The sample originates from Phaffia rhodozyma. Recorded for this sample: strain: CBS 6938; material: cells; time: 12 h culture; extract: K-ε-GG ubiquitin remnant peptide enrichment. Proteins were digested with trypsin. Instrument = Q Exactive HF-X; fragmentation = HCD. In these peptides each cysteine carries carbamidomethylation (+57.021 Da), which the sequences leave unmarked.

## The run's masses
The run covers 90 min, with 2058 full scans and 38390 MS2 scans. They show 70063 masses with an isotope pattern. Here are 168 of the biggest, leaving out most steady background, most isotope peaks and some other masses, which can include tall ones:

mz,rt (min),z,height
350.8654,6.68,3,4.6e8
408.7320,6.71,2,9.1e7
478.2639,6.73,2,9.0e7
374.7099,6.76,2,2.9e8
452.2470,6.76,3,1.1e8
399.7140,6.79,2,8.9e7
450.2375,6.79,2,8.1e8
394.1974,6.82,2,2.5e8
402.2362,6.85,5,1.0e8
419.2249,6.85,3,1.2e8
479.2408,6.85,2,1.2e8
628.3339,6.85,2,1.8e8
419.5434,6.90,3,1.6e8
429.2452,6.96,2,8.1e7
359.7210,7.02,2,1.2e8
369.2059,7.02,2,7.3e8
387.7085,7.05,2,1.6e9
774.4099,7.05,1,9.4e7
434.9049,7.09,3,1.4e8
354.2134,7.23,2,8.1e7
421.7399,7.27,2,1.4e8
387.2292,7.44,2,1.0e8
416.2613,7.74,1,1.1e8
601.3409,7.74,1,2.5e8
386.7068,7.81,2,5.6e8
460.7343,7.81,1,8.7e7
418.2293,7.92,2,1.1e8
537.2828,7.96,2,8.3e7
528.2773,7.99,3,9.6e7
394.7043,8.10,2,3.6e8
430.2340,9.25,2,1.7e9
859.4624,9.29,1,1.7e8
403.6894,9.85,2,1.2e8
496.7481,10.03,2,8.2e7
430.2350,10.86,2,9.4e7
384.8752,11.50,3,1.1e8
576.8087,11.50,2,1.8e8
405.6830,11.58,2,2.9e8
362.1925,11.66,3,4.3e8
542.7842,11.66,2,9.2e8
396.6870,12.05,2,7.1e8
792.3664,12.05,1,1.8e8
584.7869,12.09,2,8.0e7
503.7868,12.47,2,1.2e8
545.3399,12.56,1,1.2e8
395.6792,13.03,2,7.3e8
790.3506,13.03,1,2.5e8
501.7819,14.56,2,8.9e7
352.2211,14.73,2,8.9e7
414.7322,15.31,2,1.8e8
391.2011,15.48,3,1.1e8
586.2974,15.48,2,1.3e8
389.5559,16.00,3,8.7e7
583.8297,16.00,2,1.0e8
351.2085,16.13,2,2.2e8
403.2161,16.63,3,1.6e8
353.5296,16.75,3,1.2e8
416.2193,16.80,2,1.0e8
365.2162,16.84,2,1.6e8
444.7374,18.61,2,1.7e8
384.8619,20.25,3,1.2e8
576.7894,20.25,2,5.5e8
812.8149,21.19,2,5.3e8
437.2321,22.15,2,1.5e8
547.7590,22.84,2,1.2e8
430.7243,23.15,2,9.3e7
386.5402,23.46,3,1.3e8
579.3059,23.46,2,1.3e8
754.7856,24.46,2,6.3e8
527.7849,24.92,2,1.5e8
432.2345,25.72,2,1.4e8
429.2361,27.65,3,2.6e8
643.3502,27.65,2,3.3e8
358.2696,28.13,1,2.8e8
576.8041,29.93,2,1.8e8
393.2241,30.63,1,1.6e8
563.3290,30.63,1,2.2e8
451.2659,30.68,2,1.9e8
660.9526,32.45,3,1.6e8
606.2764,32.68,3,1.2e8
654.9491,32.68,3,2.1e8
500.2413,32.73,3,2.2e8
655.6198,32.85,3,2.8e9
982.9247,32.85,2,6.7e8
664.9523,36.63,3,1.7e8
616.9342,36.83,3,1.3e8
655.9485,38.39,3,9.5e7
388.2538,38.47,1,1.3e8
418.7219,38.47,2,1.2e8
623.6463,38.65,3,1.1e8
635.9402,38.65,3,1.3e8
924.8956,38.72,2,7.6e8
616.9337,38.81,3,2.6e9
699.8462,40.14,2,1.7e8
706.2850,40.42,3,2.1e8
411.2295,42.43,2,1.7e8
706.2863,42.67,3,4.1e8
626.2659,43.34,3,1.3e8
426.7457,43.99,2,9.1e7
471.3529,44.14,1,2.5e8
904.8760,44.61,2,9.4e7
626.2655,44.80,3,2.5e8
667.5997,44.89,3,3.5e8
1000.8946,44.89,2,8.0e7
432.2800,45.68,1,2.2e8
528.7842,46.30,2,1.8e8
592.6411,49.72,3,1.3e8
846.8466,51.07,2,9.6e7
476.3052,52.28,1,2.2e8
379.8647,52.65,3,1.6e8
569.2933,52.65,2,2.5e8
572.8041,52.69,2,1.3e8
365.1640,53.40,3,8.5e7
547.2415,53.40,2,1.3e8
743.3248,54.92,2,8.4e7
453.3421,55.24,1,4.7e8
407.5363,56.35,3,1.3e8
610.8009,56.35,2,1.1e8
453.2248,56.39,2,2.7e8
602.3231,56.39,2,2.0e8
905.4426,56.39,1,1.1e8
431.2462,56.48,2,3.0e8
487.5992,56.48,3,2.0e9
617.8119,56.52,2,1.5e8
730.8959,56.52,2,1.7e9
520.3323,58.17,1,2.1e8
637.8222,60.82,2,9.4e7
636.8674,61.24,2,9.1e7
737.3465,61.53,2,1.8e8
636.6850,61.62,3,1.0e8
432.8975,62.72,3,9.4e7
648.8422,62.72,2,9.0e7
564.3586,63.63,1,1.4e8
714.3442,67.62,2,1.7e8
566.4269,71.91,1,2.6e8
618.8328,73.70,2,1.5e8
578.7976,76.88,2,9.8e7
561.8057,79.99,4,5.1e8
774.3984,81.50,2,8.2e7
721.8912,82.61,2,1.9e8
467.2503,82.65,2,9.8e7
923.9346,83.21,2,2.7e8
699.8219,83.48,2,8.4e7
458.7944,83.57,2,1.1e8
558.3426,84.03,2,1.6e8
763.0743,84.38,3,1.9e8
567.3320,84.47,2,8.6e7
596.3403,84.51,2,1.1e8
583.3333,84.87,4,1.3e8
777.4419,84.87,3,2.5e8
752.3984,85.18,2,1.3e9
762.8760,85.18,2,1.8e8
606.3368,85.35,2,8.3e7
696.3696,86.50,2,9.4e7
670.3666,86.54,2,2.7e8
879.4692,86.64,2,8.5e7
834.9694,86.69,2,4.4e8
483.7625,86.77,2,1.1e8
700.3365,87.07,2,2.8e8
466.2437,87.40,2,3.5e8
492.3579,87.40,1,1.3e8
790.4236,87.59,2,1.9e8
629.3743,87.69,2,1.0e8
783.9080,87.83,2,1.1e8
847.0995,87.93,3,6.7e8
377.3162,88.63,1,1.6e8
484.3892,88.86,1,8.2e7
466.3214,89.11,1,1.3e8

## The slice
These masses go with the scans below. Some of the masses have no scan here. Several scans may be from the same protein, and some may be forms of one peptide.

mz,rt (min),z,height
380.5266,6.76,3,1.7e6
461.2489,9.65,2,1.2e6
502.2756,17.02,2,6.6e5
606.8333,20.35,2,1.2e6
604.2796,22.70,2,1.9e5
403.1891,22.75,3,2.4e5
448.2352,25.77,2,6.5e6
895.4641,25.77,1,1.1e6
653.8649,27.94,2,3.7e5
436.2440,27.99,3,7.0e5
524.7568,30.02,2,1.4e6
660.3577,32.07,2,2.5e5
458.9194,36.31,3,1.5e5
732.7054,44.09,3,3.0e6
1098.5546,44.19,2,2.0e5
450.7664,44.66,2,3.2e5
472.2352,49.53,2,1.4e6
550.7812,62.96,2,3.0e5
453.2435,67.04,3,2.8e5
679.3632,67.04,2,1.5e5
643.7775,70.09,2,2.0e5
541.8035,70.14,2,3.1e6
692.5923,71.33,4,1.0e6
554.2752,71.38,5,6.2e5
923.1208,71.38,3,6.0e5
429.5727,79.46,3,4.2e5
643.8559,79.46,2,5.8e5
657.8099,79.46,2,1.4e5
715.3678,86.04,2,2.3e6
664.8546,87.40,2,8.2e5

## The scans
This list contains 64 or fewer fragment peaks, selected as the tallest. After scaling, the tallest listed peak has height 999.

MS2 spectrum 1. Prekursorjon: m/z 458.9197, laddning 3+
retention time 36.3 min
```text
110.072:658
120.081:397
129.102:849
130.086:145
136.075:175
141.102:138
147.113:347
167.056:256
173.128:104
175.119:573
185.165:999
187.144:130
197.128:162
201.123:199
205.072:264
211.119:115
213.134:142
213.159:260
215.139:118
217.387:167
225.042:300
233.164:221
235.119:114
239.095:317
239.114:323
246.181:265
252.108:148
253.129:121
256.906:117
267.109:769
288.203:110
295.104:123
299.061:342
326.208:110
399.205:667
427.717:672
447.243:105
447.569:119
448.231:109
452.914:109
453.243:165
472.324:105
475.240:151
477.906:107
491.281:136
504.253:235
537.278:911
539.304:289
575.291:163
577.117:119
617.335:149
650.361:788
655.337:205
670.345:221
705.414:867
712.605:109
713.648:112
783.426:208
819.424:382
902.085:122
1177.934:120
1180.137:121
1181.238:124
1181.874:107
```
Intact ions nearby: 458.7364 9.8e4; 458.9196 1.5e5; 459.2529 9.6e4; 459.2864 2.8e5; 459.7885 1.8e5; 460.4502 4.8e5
Proposed sequence: QLNHVLMNHIR
Estimated probability: 99%
Source protein: Dynamin protein dnm1 (A0A0F7SL65, Phaffia rhodozyma)
Fragment assignments: imm(H) at 110.072 | y1+ at 175.119 | y3++ at 213.134 | y2+ at 288.203 | p-H2O+++ at 452.914 | p-NH3+++ at 453.243 | b4-H2O+ at 475.240 | y4+ at 539.304 | b5-NH3+ at 575.291 | y5+ at 670.345 | y6+ at 783.426 | b7-NH3+ at 819.424

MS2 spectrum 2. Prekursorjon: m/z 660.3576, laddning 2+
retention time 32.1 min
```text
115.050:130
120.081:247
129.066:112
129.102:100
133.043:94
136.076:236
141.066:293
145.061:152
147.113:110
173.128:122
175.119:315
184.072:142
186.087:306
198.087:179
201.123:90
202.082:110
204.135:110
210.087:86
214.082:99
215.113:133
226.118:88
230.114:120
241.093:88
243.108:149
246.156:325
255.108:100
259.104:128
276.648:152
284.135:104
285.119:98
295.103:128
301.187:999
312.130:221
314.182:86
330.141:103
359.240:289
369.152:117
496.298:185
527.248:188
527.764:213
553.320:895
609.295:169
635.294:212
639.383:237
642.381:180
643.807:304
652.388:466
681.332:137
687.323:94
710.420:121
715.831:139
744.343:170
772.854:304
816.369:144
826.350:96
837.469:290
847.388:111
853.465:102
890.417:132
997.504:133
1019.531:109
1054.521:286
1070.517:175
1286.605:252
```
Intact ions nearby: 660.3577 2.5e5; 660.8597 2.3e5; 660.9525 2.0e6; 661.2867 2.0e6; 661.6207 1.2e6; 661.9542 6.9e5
Proposed sequence: (pyro)-QQQK(gg)APQIPGK
Estimated probability: 90%
Source protein: Vacuolar protein sorting-associated protein 27 (A0A0F7SQR6, Phaffia rhodozyma)
Fragment assignments: y1-H2O+ at 129.102 | y1+ at 147.113 | y2+ at 204.135 | y3+ at 301.187 | y6+ at 639.383 | b5+ at 681.332 | y7+ at 710.420 | b8+ at 1019.531

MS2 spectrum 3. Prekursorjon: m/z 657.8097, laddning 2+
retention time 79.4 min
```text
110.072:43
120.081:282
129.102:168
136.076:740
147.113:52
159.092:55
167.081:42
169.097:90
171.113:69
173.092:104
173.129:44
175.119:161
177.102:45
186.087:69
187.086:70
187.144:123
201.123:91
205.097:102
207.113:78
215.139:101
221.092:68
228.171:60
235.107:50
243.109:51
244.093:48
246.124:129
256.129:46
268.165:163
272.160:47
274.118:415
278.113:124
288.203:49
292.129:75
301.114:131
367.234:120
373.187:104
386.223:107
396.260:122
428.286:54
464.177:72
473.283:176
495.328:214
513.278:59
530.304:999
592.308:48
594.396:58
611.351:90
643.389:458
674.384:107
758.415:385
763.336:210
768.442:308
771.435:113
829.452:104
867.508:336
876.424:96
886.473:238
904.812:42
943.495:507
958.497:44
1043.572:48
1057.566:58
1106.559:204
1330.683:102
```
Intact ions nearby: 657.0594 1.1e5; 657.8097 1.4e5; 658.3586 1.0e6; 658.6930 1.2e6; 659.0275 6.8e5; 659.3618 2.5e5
Proposed sequence: FGSFISDNNWK
Estimated probability: 90%
Source protein: Aconitate hydratase, mitochondrial (A0A0F7STB4, Phaffia rhodozyma)
Fragment assignments: imm(F) at 120.081 | y1-H2O+ at 129.102 | y1+ at 147.113 | imm(W) at 159.092 | a2+ at 177.102 | b2-H2O+ at 187.086 | b2+ at 205.097 | b3-H2O+ at 274.118 | b3+ at 292.129 | y6+ at 763.336 | y7+ at 876.424
Likely also present: SWVKPAVVYGGADIGGQLR/3 at m/z 658.36, with y1+ at 175.119 | y2+ at 288.203 | b3+ at 373.187 | y4+ at 473.283 | y5+ at 530.304 | y6+ at 643.389 | y7+ at 758.415 | b7+ at 768.442 | y8+ at 829.452 | b8+ at 867.508 | y9+ at 886.473 | y10+ at 943.495 | y11+ at 1106.559 | b13+ at 1330.683

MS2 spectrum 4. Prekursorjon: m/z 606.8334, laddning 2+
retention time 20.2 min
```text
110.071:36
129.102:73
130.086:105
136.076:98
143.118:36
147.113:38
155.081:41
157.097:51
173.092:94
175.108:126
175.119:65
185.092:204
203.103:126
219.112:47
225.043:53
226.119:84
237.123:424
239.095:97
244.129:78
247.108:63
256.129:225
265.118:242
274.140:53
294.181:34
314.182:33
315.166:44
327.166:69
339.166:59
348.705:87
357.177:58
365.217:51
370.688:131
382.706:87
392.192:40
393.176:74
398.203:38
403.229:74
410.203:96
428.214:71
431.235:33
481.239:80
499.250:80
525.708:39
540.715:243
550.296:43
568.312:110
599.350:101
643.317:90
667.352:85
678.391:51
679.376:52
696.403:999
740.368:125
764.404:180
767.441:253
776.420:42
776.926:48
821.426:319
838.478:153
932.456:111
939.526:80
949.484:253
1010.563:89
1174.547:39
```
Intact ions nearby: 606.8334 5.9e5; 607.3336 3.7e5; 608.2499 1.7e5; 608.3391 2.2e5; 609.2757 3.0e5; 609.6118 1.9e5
Proposed sequence: TTATAAPPVANAK
Estimated probability: 99%
Source protein: Uncharacterized MYND Zn-finger protein (A0A0F7SPX4, Phaffia rhodozyma)
Fragment assignments: y1-H2O+ at 129.102 | y1-NH3+ at 130.086 | y1+ at 147.113 | int(TA-H2O) at 155.081 | int(TA) at 173.092 | a2+ at 175.108 | b2-H2O+ at 185.092 | b2+ at 203.103 | int(ATA-H2O) at 226.119 | int(ATA) at 244.129 | b3-H2O+ at 256.129 | b3+ at 274.140 | int(PPV) at 294.181 | y3-H2O+ at 314.182 | y3-NH3+ at 315.166 | y7++ at 348.705 | b4-H2O+ at 357.177 | int(APPV) at 365.217 | y4+ at 403.229 | b5-H2O+ at 428.214 | b6-H2O+ at 499.250 | int(PPVANA) at 550.296 | y6+ at 599.350 | y7-NH3+ at 679.376 | y7+ at 696.403 | y8+ at 767.441 | y9+ at 838.478 | y10+ at 939.526 | y11+ at 1010.563

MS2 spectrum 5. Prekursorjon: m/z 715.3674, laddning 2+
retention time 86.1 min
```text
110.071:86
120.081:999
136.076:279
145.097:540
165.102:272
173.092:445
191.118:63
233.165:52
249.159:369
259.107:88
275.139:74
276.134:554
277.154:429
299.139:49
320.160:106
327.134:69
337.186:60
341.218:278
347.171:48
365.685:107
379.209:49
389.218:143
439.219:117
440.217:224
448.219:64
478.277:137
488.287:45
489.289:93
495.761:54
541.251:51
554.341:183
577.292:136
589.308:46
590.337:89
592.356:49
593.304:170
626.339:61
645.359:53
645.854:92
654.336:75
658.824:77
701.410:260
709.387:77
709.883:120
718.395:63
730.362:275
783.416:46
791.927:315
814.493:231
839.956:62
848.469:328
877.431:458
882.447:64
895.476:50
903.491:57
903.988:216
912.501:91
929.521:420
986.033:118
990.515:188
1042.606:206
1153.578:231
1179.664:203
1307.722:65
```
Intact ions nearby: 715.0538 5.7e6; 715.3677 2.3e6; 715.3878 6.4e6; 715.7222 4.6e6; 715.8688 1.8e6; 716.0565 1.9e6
Proposed sequence: IYYIFHDVFGR
Estimated probability: 99%
Source protein: Dynamin protein dnm1 (A0A0F7SL65, Phaffia rhodozyma)
Fragment assignments: imm(H) at 110.071 | imm(F) at 120.081 | imm(Y) at 136.076 | a2+ at 249.159 | b2+ at 277.154 | y6++ at 365.685 | y3+ at 379.209 | y7++ at 439.219 | b3+ at 440.217 | y4+ at 478.277 | y8++ at 495.761 | y9++ at 577.292 | y5+ at 593.304 | y10++ at 658.824 | y6+ at 730.362 | y7+ at 877.431 | y8+ at 990.515 | y9+ at 1153.578
Likely also present: TAFQLFQQHIDIFGRPPK/3 at m/z 715.05, with b2+ at 173.092 | b3+ at 320.160 | y3+ at 341.218 | b4+ at 448.219 | y5+ at 554.341 | y6+ at 701.410 | y7+ at 814.493 | y8+ at 929.521 | y9+ at 1042.606 | y10+ at 1179.664 | y11+ at 1307.722

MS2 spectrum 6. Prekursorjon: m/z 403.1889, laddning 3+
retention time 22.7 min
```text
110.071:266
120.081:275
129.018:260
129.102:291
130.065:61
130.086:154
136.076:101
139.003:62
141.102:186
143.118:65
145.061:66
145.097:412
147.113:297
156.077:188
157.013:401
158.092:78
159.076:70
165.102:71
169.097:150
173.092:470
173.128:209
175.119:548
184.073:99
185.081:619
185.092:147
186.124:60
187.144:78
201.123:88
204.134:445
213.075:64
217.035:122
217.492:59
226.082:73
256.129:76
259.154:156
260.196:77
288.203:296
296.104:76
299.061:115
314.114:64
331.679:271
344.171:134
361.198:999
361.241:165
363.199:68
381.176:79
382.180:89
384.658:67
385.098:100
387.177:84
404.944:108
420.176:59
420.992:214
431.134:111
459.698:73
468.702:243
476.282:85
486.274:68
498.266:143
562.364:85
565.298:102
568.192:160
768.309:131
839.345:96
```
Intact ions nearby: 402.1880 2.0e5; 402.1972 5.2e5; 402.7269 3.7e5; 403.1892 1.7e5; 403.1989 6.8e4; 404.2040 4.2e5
Proposed sequence: TAVPASIHCDH
Estimated probability: 99%
Source protein: Aconitate hydratase, mitochondrial (A0A0F7STB4, Phaffia rhodozyma)
Fragment assignments: imm(H) at 110.071 | a2+ at 145.097 | y1+ at 156.077 | b2+ at 173.092 | int(PAS) at 256.129 | y6++ at 384.658 | y7++ at 420.176 | y3+ at 431.134 | y8-H2O++ at 459.698 | y8++ at 468.702 | y4+ at 568.192 | y6+ at 768.309 | y7+ at 839.345

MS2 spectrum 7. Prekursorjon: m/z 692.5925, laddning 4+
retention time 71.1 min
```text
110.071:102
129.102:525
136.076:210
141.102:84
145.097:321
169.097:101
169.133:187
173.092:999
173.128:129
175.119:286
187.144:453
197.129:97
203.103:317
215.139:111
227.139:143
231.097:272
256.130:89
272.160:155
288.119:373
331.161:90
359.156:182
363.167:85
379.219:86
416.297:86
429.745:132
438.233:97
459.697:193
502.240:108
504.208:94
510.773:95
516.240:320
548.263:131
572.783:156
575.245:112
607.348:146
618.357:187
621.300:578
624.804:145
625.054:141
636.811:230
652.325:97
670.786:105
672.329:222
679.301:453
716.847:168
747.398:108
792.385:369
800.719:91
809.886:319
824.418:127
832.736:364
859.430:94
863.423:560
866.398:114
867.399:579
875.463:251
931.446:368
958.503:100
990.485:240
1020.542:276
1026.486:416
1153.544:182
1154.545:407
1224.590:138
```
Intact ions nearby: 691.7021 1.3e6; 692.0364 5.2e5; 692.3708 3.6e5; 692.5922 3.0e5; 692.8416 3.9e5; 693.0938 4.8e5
Proposed sequence: TAVPASIHCDHLIQAYDGAESDLKR
Estimated probability: 90%
Source protein: Aconitate hydratase, mitochondrial (A0A0F7STB4, Phaffia rhodozyma)
Fragment assignments: imm(H) at 110.071 | imm(Y) at 136.076 | a2+ at 145.097 | b2+ at 173.092 | y1+ at 175.119 | int(PAS) at 256.130 | b3+ at 272.160 | int(QAY) at 363.167 | y3+ at 416.297 | y8++ at 438.233 | y5+ at 618.357 | y22++++ at 624.804 | y22++++ iso1 at 625.054 | y6+ at 747.398 | y22+++ at 832.736 | y8+ at 875.463 | y9+ at 990.485 | y10+ at 1153.544 | y11+ at 1224.590
Likely also present: TEGAYAIMNQMR/2 at m/z 692.82, with b2+ at 231.097 | b3+ at 288.119 | b4+ at 359.156 | y4+ at 548.263 | y5+ at 679.301 | y6+ at 792.385 | y7+ at 863.423 | y8+ at 1026.486 | y10+ at 1154.545

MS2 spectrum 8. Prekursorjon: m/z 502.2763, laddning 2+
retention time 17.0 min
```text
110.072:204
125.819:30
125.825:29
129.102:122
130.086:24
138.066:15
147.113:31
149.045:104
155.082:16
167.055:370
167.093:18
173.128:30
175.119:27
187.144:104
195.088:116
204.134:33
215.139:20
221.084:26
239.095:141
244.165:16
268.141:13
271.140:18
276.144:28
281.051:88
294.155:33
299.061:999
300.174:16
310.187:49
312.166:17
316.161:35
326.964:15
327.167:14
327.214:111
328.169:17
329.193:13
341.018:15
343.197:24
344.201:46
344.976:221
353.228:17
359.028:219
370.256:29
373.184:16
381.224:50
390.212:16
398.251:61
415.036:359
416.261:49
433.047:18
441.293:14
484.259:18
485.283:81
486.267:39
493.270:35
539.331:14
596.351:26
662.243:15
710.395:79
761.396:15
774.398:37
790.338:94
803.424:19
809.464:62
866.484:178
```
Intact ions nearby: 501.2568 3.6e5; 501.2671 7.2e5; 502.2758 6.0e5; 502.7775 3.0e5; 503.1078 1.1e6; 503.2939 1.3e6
Proposed sequence: HGVNGPIGPR
Estimated probability: 99%
Source protein: Vacuolar protein sorting-associated protein 27 (A0A0F7SQR6, Phaffia rhodozyma)
Fragment assignments: imm(H) at 110.072 | a2+ at 167.093 | y1+ at 175.119 | b2+ at 195.088 | b3-H2O+ at 276.144 | b3+ at 294.155 | y3-NH3+ at 312.166 | y3+ at 329.193 | p-H2O++ at 493.270 | y5+ at 539.331 | y6+ at 596.351 | y7+ at 710.395 | y8+ at 809.464 | y9+ at 866.484

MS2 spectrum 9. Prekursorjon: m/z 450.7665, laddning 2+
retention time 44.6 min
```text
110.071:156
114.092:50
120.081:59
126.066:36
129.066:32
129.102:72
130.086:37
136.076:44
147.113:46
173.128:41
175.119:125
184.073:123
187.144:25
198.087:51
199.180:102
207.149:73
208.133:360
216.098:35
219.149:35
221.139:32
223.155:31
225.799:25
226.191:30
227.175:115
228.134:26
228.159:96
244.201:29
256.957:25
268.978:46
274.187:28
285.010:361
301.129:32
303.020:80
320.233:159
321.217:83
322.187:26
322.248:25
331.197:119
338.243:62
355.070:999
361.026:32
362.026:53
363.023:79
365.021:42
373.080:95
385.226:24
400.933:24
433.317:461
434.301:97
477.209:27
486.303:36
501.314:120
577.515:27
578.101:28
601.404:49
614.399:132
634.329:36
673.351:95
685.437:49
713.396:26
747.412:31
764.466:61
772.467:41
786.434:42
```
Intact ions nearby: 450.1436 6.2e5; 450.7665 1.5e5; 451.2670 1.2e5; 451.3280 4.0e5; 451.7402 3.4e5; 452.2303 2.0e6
Proposed sequence: AGSALNLVR
Estimated probability: 90%
Source protein: Aconitate hydratase, mitochondrial (A0A0F7STB4, Phaffia rhodozyma)
Fragment assignments: b2+ at 129.066 | y1+ at 175.119 | b3-H2O+ at 198.087 | b3+ at 216.098 | y2+ at 274.187 | y4+ at 501.314 | y5+ at 614.399 | y6+ at 685.437 | y7+ at 772.467

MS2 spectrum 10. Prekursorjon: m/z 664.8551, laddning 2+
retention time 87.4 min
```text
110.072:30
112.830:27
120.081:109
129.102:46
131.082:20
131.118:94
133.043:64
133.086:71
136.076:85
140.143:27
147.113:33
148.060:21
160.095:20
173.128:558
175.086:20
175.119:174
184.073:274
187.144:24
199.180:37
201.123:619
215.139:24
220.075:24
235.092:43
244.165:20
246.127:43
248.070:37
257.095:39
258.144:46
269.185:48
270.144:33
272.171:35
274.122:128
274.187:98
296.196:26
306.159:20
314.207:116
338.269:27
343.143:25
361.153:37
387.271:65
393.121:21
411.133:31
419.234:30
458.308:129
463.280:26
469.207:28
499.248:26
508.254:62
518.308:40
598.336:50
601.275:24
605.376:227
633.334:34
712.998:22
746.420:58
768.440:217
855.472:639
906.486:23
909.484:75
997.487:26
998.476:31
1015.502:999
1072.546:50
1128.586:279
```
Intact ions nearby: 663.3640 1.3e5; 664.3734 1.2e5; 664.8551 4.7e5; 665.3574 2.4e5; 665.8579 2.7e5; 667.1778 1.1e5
Proposed sequence: SLICSYFAIVR
Estimated probability: 99%
Source protein: Dynamin protein dnm1 (A0A0F7SL65, Phaffia rhodozyma)
Fragment assignments: imm(F) at 120.081 | imm(C(cam)) at 133.043 | imm(Y) at 136.076 | a2+ at 173.128 | y1+ at 175.119 | b2+ at 201.123 | int(CS-CO) at 220.075 | int(IC-CO) at 246.127 | int(CS) at 248.070 | int(IC) at 274.122 | y2+ at 274.187 | b3-H2O+ at 296.196 | b3+ at 314.207 | int(ICS-H2O) at 343.143 | int(ICS) at 361.153 | y3+ at 387.271 | int(CSY-H2O) at 393.121 | int(CSY) at 411.133 | y7-H2O++ at 419.234 | y4+ at 458.308 | int(SYFA) at 469.207 | y8-H2O++ at 499.248 | y8++ at 508.254 | y5+ at 605.376 | y6+ at 768.440 | y7+ at 855.472 | y8-H2O+ at 997.487 | y8-NH3+ at 998.476 | y8+ at 1015.502 | y9+ at 1128.586

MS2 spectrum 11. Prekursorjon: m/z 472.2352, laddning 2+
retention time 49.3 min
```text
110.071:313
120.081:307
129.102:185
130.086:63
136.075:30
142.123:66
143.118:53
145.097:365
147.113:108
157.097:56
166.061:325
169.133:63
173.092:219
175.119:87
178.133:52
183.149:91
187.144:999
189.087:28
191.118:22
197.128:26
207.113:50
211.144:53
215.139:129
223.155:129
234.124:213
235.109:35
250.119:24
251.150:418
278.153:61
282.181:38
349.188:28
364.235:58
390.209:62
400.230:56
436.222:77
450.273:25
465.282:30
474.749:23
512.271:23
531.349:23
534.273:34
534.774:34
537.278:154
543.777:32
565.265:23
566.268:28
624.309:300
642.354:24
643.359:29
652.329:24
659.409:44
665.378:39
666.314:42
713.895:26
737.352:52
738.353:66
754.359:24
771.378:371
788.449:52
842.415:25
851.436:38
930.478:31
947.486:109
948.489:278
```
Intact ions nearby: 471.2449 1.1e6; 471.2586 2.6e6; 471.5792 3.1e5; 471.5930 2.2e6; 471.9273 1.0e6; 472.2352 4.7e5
Proposed sequence: TAFSFTNR
Estimated probability: 99%
Source protein: Vacuolar protein sorting-associated protein 27 (A0A0F7SQR6, Phaffia rhodozyma)
Fragment assignments: imm(F) at 120.081 | a2+ at 145.097 | b2+ at 173.092 | y1+ at 175.119 | y3+ at 390.209 | y4+ at 537.278 | y5+ at 624.309 | y6-NH3+ at 754.359 | y6+ at 771.378 | y7+ at 842.415

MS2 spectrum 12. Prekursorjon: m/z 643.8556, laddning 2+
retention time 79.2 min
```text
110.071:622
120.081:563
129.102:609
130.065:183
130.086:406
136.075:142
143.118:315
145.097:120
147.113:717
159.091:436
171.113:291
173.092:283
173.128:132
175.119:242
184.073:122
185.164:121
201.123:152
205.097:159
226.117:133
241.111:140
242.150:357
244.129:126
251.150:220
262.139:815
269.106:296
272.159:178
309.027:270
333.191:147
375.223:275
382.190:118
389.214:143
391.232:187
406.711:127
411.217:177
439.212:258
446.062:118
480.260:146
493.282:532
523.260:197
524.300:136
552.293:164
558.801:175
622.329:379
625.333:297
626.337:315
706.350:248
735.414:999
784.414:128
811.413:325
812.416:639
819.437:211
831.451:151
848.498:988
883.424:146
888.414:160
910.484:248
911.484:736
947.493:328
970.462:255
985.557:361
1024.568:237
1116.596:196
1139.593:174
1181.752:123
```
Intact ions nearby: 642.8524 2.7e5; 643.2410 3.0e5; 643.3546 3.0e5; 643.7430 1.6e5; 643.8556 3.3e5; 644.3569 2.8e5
Proposed sequence: AVMHLLVNFSR
Estimated probability: 99%
Source protein: Dynamin protein dnm1 (A0A0F7SL65, Phaffia rhodozyma)
Fragment assignments: imm(H) at 110.071 | imm(F) at 120.081 | a2+ at 143.118 | b2+ at 171.113 | y1+ at 175.119 | b6++ at 333.191 | int(MHL) at 382.190 | a4+ at 411.217 | b4+ at 439.212 | y8++ at 493.282 | y4+ at 523.260 | a5+ at 524.300 | b5+ at 552.293 | y9++ at 558.801 | y5+ at 622.329 | y6+ at 735.414 | y7+ at 848.498 | y8+ at 985.557 | y9+ at 1116.596

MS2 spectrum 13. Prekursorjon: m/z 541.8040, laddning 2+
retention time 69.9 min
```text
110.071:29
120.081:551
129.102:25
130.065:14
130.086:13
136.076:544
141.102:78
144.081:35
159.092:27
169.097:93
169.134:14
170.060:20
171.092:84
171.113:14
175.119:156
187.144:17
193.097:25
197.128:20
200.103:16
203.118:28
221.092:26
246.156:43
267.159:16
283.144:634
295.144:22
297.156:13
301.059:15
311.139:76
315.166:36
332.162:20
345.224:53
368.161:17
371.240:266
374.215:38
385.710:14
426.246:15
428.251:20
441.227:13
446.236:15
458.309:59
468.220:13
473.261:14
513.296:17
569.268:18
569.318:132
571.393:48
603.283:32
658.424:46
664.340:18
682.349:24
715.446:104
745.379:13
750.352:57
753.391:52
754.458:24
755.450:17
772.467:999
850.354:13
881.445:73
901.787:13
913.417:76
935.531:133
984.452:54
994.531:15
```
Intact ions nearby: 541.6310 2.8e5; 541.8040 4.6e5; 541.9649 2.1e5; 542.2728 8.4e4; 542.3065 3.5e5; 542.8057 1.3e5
Proposed sequence: FYGGSLIVAR
Estimated probability: 99%
Source protein: Aconitate hydratase, mitochondrial (A0A0F7STB4, Phaffia rhodozyma)
Fragment assignments: imm(F) at 120.081 | imm(Y) at 136.076 | int(VA) at 171.113 | y1+ at 175.119 | int(YG-CO) at 193.097 | int(YG) at 221.092 | y2+ at 246.156 | a2+ at 283.144 | b2+ at 311.139 | int(GGSL) at 315.166 | y3+ at 345.224 | b3+ at 368.161 | y4+ at 458.309 | y5+ at 571.393 | y6+ at 658.424 | y7+ at 715.446 | y8-H2O+ at 754.458 | y8+ at 772.467 | y9+ at 935.531

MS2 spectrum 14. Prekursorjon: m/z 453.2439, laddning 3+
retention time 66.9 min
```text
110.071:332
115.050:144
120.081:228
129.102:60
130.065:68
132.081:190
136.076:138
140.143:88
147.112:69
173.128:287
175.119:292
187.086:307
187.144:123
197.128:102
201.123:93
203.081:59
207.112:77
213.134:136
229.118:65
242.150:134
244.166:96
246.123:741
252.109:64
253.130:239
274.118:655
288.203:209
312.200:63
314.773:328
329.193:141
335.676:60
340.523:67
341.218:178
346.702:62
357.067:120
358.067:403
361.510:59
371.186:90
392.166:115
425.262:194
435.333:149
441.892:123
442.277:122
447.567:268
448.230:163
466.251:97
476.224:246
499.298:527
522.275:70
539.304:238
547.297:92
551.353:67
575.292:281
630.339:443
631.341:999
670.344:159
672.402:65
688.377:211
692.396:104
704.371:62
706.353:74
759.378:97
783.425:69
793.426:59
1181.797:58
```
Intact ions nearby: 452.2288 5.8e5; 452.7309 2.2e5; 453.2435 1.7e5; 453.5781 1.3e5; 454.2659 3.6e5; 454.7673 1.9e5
Against scan 1, this peptide measures about 17.03 Da lighter. Shared peaks include that scan's y1+, y2+, y3++, y4+, y5+ and y6+.
Proposed sequence: (pyro)-QLNHVLMNHIR
Estimated probability: 99%
Source protein: Dynamin protein dnm1 (A0A0F7SL65, Phaffia rhodozyma)
Fragment assignments: imm(H) at 110.071 | y1+ at 175.119 | a2+ at 197.128 | b2-H2O+ at 207.112 | y3++ at 213.134 | y2+ at 288.203 | y5++ at 335.676 | y8+++ at 340.523 | y3+ at 425.262 | p-NH3+++ at 447.567 | a4+ at 448.230 | b4+ at 476.224 | y4-NH3+ at 522.275 | y4+ at 539.304 | a5+ at 547.297 | b5+ at 575.292 | y5+ at 670.344 | b6+ at 688.377 | y6+ at 783.425

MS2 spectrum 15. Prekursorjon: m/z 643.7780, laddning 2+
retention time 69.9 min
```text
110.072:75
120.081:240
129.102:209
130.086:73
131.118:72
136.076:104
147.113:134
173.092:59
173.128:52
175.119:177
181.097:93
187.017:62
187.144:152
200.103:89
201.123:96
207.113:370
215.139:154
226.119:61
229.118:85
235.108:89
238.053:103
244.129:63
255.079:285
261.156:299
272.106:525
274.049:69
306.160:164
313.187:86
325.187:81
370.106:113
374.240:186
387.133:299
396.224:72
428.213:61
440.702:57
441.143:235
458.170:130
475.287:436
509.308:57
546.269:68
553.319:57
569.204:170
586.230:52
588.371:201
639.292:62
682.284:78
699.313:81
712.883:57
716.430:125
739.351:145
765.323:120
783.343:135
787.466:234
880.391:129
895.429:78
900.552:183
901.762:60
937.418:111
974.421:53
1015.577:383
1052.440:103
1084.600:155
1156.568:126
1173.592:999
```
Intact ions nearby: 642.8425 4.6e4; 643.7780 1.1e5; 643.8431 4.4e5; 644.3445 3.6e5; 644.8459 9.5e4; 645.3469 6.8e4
Proposed sequence: SFDGPGSAFDMR
Estimated probability: 99%
Source protein: Dynamin protein dnm1 (A0A0F7SL65, Phaffia rhodozyma)
Fragment assignments: imm(F) at 120.081 | y1+ at 175.119 | a2+ at 207.113 | b2+ at 235.108 | y2+ at 306.160 | y8++ at 440.702 | y5+ at 639.292 | y7+ at 783.343 | y8+ at 880.391 | y9+ at 937.418 | y10+ at 1052.440

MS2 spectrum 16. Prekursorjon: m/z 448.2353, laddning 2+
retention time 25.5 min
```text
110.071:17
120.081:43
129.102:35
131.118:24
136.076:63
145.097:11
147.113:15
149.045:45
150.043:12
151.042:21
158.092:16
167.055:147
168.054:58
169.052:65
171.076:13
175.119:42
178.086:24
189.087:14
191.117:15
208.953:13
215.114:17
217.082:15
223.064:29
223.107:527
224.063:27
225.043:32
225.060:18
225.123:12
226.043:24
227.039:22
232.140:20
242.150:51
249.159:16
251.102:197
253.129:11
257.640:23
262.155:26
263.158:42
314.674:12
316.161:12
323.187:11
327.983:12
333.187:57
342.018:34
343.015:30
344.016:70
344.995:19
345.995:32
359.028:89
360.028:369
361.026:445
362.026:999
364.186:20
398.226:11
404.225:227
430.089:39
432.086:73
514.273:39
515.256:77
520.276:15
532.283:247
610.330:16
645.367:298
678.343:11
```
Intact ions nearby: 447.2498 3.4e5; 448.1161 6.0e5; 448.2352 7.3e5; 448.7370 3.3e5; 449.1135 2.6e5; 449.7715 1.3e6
Proposed sequence: SYLQATGR
Estimated probability: 99%
Source protein: Aconitate hydratase, mitochondrial (A0A0F7STB4, Phaffia rhodozyma)
Fragment assignments: imm(Y) at 136.076 | y1-NH3+ at 158.092 | y1+ at 175.119 | y2-NH3+ at 215.114 | a2+ at 223.107 | y2+ at 232.140 | b2+ at 251.102 | y5-H2O++ at 257.640 | y6-NH3++ at 314.674 | y3-NH3+ at 316.161 | y6++ at 323.187 | y3+ at 333.187 | b3+ at 364.186 | y4+ at 404.225 | y5-H2O+ at 514.273 | y5-NH3+ at 515.256 | y5+ at 532.283 | y6+ at 645.367

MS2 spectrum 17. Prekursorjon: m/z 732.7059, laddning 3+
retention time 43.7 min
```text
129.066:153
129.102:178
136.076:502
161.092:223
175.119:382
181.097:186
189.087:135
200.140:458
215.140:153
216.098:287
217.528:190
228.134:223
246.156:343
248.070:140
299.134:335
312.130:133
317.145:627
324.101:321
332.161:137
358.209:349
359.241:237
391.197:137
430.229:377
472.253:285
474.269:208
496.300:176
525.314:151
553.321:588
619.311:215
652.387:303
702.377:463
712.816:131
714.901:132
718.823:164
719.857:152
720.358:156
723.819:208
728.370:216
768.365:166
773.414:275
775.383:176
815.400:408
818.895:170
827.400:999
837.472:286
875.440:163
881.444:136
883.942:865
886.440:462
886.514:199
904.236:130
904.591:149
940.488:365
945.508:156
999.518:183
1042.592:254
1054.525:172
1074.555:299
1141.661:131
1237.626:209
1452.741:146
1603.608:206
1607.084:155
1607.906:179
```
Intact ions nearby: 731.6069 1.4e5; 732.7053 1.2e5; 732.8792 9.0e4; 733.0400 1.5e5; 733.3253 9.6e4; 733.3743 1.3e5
Proposed sequence: TSQILSQTSNHIASGGAAGGPGGK
Estimated probability: 90%
Source protein: Dynamin protein dnm1 (A0A0F7SL65, Phaffia rhodozyma)
Fragment assignments: y1-H2O+ at 129.102 | a2+ at 161.092 | b2+ at 189.087 | int(ASG) at 216.098 | b3-H2O+ at 299.134 | b3+ at 317.145 | y4+ at 358.209 | b4+ at 430.229 | y6+ at 472.253 | y17++ at 719.857 | y17++ iso1 at 720.358 | y10+ at 728.370 | y11+ at 815.400 | b17-NH3++ at 818.895 | y20-NH3++ at 875.440 | y20++ at 883.942 | y12+ at 886.440 | y21++ at 940.488 | y13+ at 999.518

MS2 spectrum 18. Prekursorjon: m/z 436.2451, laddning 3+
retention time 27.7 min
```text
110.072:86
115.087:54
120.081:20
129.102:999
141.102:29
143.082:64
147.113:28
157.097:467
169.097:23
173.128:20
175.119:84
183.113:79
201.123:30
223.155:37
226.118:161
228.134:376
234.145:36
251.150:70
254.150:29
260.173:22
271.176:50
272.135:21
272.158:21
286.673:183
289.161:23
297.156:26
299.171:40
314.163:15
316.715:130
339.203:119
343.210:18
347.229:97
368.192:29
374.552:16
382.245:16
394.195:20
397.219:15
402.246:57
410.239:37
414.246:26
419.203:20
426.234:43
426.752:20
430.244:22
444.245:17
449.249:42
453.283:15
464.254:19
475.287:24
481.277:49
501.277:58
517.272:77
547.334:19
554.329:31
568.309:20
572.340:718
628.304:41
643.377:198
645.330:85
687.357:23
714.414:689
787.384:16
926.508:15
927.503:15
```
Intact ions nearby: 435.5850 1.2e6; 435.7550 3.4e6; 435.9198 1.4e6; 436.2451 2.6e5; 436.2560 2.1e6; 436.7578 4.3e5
Proposed sequence: APQIPGK(gg)SAAPR
Estimated probability: 90%
Source protein: Vacuolar protein sorting-associated protein 27 (A0A0F7SQR6, Phaffia rhodozyma)
Fragment assignments: a2+ at 141.102 | b2+ at 169.097 | y1+ at 175.119 | b3+ at 297.156 | y3+ at 343.210 | a4+ at 382.245 | y4-NH3+ at 397.219 | b4+ at 410.239 | y4+ at 414.246 | p-H2O+++ at 430.244 | y8++ at 449.249 | y5+ at 501.277
Likely also present: HLKPAIQDINR/3 at m/z 435.59, with b2+ at 251.150 | y2+ at 289.161 | y3+ at 402.246 | y4+ at 517.272 | b5+ at 547.334 | y5+ at 645.330 | y8+ at 926.508

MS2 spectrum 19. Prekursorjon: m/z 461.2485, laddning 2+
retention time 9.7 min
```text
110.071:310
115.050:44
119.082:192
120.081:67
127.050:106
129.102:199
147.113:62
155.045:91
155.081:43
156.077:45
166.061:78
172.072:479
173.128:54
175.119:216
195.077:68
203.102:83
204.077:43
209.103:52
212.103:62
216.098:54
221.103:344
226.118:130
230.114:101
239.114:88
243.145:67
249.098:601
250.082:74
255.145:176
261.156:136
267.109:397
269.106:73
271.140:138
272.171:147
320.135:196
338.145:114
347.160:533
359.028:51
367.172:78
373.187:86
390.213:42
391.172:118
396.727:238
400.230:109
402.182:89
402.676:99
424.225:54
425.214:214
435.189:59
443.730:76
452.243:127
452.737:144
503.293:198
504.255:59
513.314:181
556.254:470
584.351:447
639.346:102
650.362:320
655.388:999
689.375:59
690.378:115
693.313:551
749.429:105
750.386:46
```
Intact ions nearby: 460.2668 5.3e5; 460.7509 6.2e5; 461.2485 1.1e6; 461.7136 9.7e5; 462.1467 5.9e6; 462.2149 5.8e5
Proposed sequence: EHAALQPR
Estimated probability: 99%
Source protein: Aconitate hydratase, mitochondrial (A0A0F7STB4, Phaffia rhodozyma)
Fragment assignments: imm(H) at 110.071 | y1+ at 175.119 | int(HA) at 209.103 | int(QP) at 226.118 | a2+ at 239.114 | b2-H2O+ at 249.098 | y2-NH3+ at 255.145 | b2+ at 267.109 | y2+ at 272.171 | b3-H2O+ at 320.135 | b3+ at 338.145 | b4-H2O+ at 391.172 | y7++ at 396.727 | y3+ at 400.230 | p-H2O++ at 452.243 | p-NH3++ at 452.737 | b5-H2O+ at 504.255 | y4+ at 513.314 | y5+ at 584.351 | y6+ at 655.388
Likely also present: TQHMSYR/2 at m/z 461.71, with b2+ at 230.114 | b3+ at 367.172 | y3+ at 425.214 | y4+ at 556.254 | y5+ at 693.313

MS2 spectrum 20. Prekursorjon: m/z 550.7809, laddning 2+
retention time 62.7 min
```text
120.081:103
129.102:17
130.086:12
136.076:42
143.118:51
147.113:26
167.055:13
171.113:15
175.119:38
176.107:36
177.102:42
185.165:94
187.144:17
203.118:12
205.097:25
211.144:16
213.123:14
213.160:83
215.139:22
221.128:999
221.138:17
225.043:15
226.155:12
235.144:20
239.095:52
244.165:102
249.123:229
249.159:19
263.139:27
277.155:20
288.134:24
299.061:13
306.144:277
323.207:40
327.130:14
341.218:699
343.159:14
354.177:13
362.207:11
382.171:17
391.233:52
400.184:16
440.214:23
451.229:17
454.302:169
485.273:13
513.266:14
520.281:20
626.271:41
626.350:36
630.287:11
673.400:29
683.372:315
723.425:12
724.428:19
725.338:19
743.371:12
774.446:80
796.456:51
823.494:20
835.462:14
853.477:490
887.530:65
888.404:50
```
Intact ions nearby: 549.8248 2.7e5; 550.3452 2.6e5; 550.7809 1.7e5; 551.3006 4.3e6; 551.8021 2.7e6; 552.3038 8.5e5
Proposed sequence: IVYVFGCSR
Estimated probability: 55%
Source protein: Uncharacterized MYND Zn-finger protein (A0A0F7SPX4, Phaffia rhodozyma), if the peptide is right
Fragment assignments: imm(F) at 120.081 | imm(Y) at 136.076 | y1+ at 175.119 | a2+ at 185.165 | b2+ at 213.160 | y5+ at 626.271 | y6+ at 725.338 | y7+ at 888.404
Likely also present: TFGIGGDLPPK/2 at m/z 551.30, with y1+ at 147.113 | y2+ at 244.165 | b2+ at 249.123 | b3+ at 306.144 | y3+ at 341.218 | y4+ at 454.302 | y6+ at 626.350 | y7+ at 683.372 | y8+ at 796.456 | y9+ at 853.477

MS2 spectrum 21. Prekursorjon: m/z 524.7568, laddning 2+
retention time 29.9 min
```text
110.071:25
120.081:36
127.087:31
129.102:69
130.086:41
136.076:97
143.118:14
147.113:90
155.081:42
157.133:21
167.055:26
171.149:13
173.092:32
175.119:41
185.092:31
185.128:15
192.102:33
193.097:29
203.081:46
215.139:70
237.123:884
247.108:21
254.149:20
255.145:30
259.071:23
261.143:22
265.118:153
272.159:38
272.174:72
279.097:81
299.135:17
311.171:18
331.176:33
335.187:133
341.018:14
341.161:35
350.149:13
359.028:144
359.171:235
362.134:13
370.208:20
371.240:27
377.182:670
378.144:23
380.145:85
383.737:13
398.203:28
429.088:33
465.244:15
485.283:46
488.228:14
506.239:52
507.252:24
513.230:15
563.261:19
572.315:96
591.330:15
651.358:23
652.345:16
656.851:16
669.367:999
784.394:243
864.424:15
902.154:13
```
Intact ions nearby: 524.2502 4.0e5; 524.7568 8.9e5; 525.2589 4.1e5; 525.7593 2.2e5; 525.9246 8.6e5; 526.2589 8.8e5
Proposed sequence: TYDPSNVPR
Estimated probability: 99%
Source protein: Uncharacterized MYND Zn-finger protein (A0A0F7SPX4, Phaffia rhodozyma)
Fragment assignments: imm(Y) at 136.076 | y1+ at 175.119 | int(PS) at 185.092 | a2+ at 237.123 | b2-H2O+ at 247.108 | y2-NH3+ at 255.145 | b2+ at 265.118 | y2+ at 272.174 | int(YD) at 279.097 | int(PSN) at 299.135 | int(NVP) at 311.171 | y6++ at 335.187 | b3-H2O+ at 362.134 | y3+ at 371.240 | b3+ at 380.145 | int(PSNV) at 398.203 | y4+ at 485.283 | y5+ at 572.315 | y6-H2O+ at 651.358 | y6-NH3+ at 652.345 | y6+ at 669.367 | y7+ at 784.394

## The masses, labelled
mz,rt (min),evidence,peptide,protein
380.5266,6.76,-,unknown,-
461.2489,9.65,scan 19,EHAALQPR,"Aconitate hydratase, mitochondrial (A0A0F7STB4)"
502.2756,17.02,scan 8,HGVNGPIGPR,Vacuolar protein sorting-associated protein 27 (A0A0F7SQR6)
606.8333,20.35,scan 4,TTATAAPPVANAK,Uncharacterized MYND Zn-finger protein (A0A0F7SPX4)
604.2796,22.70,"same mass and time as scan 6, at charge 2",TAVPASIHCDH,"Aconitate hydratase, mitochondrial (A0A0F7STB4)"
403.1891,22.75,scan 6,TAVPASIHCDH,"Aconitate hydratase, mitochondrial (A0A0F7STB4)"
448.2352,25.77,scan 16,SYLQATGR,"Aconitate hydratase, mitochondrial (A0A0F7STB4)"
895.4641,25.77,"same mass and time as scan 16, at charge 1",SYLQATGR,"Aconitate hydratase, mitochondrial (A0A0F7STB4)"
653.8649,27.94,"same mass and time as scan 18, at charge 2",APQIPGK(gg)SAAPR,Vacuolar protein sorting-associated protein 27 (A0A0F7SQR6)
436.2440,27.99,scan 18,APQIPGK(gg)SAAPR,Vacuolar protein sorting-associated protein 27 (A0A0F7SQR6)
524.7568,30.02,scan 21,TYDPSNVPR,Uncharacterized MYND Zn-finger protein (A0A0F7SPX4)
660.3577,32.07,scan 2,(pyro)-QQQK(gg)APQIPGK,Vacuolar protein sorting-associated protein 27 (A0A0F7SQR6)
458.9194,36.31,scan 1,QLNHVLMNHIR,Dynamin protein dnm1 (A0A0F7SL65)
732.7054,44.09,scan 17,TSQILSQTSNHIASGGAAGGPGGK,Dynamin protein dnm1 (A0A0F7SL65)
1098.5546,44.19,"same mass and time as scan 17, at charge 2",TSQILSQTSNHIASGGAAGGPGGK,Dynamin protein dnm1 (A0A0F7SL65)
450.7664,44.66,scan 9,AGSALNLVR,"Aconitate hydratase, mitochondrial (A0A0F7STB4)"
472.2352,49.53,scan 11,TAFSFTNR,Vacuolar protein sorting-associated protein 27 (A0A0F7SQR6)
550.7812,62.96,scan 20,IVYVFGCSR (uncertain),"Uncharacterized MYND Zn-finger protein (A0A0F7SPX4), if the peptide is right"
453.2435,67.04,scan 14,(pyro)-QLNHVLMNHIR,Dynamin protein dnm1 (A0A0F7SL65)
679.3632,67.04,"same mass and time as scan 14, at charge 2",(pyro)-QLNHVLMNHIR,Dynamin protein dnm1 (A0A0F7SL65)
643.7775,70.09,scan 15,SFDGPGSAFDMR,Dynamin protein dnm1 (A0A0F7SL65)
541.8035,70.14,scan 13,FYGGSLIVAR,"Aconitate hydratase, mitochondrial (A0A0F7STB4)"
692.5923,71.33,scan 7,TAVPASIHCDHLIQAYDGAESDLKR,"Aconitate hydratase, mitochondrial (A0A0F7STB4)"
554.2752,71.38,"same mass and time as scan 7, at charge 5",TAVPASIHCDHLIQAYDGAESDLKR,"Aconitate hydratase, mitochondrial (A0A0F7STB4)"
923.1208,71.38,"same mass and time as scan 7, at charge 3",TAVPASIHCDHLIQAYDGAESDLKR,"Aconitate hydratase, mitochondrial (A0A0F7STB4)"
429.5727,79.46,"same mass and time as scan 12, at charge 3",AVMHLLVNFSR,Dynamin protein dnm1 (A0A0F7SL65)
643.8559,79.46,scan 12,AVMHLLVNFSR,Dynamin protein dnm1 (A0A0F7SL65)
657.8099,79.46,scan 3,FGSFISDNNWK,"Aconitate hydratase, mitochondrial (A0A0F7STB4)"
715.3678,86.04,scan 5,IYYIFHDVFGR,Dynamin protein dnm1 (A0A0F7SL65)
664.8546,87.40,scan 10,SLICSYFAIVR,Dynamin protein dnm1 (A0A0F7SL65)

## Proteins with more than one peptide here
- Scans 1, 5, 10, 12, 14, 15 and 17: 6 peptides of Dynamin protein dnm1 (A0A0F7SL65, Phaffia rhodozyma). These scans cover residues 290-300, 372-382, 593-616, 683-694, 725-735 and 745-755 of its 811 residues.
- Scans 2, 8, 11 and 18: 4 peptides of Vacuolar protein sorting-associated protein 27 (A0A0F7SQR6, Phaffia rhodozyma). These scans cover residues 179-186, 239-254 and 359-368 of its 755 residues.
- Scans 3, 6, 7, 9, 13, 16 and 19: 7 peptides of Aconitate hydratase, mitochondrial (A0A0F7STB4, Phaffia rhodozyma). These scans cover residues 117-141, 304-311, 365-375, 675-692 and 774-782 of its 789 residues.
- Scans 4 and 21: 2 peptides of Uncharacterized MYND Zn-finger protein (A0A0F7SPX4, Phaffia rhodozyma). These scans cover residues 188-200 and 460-468 of its 560 residues. Scan 20 may belong here too.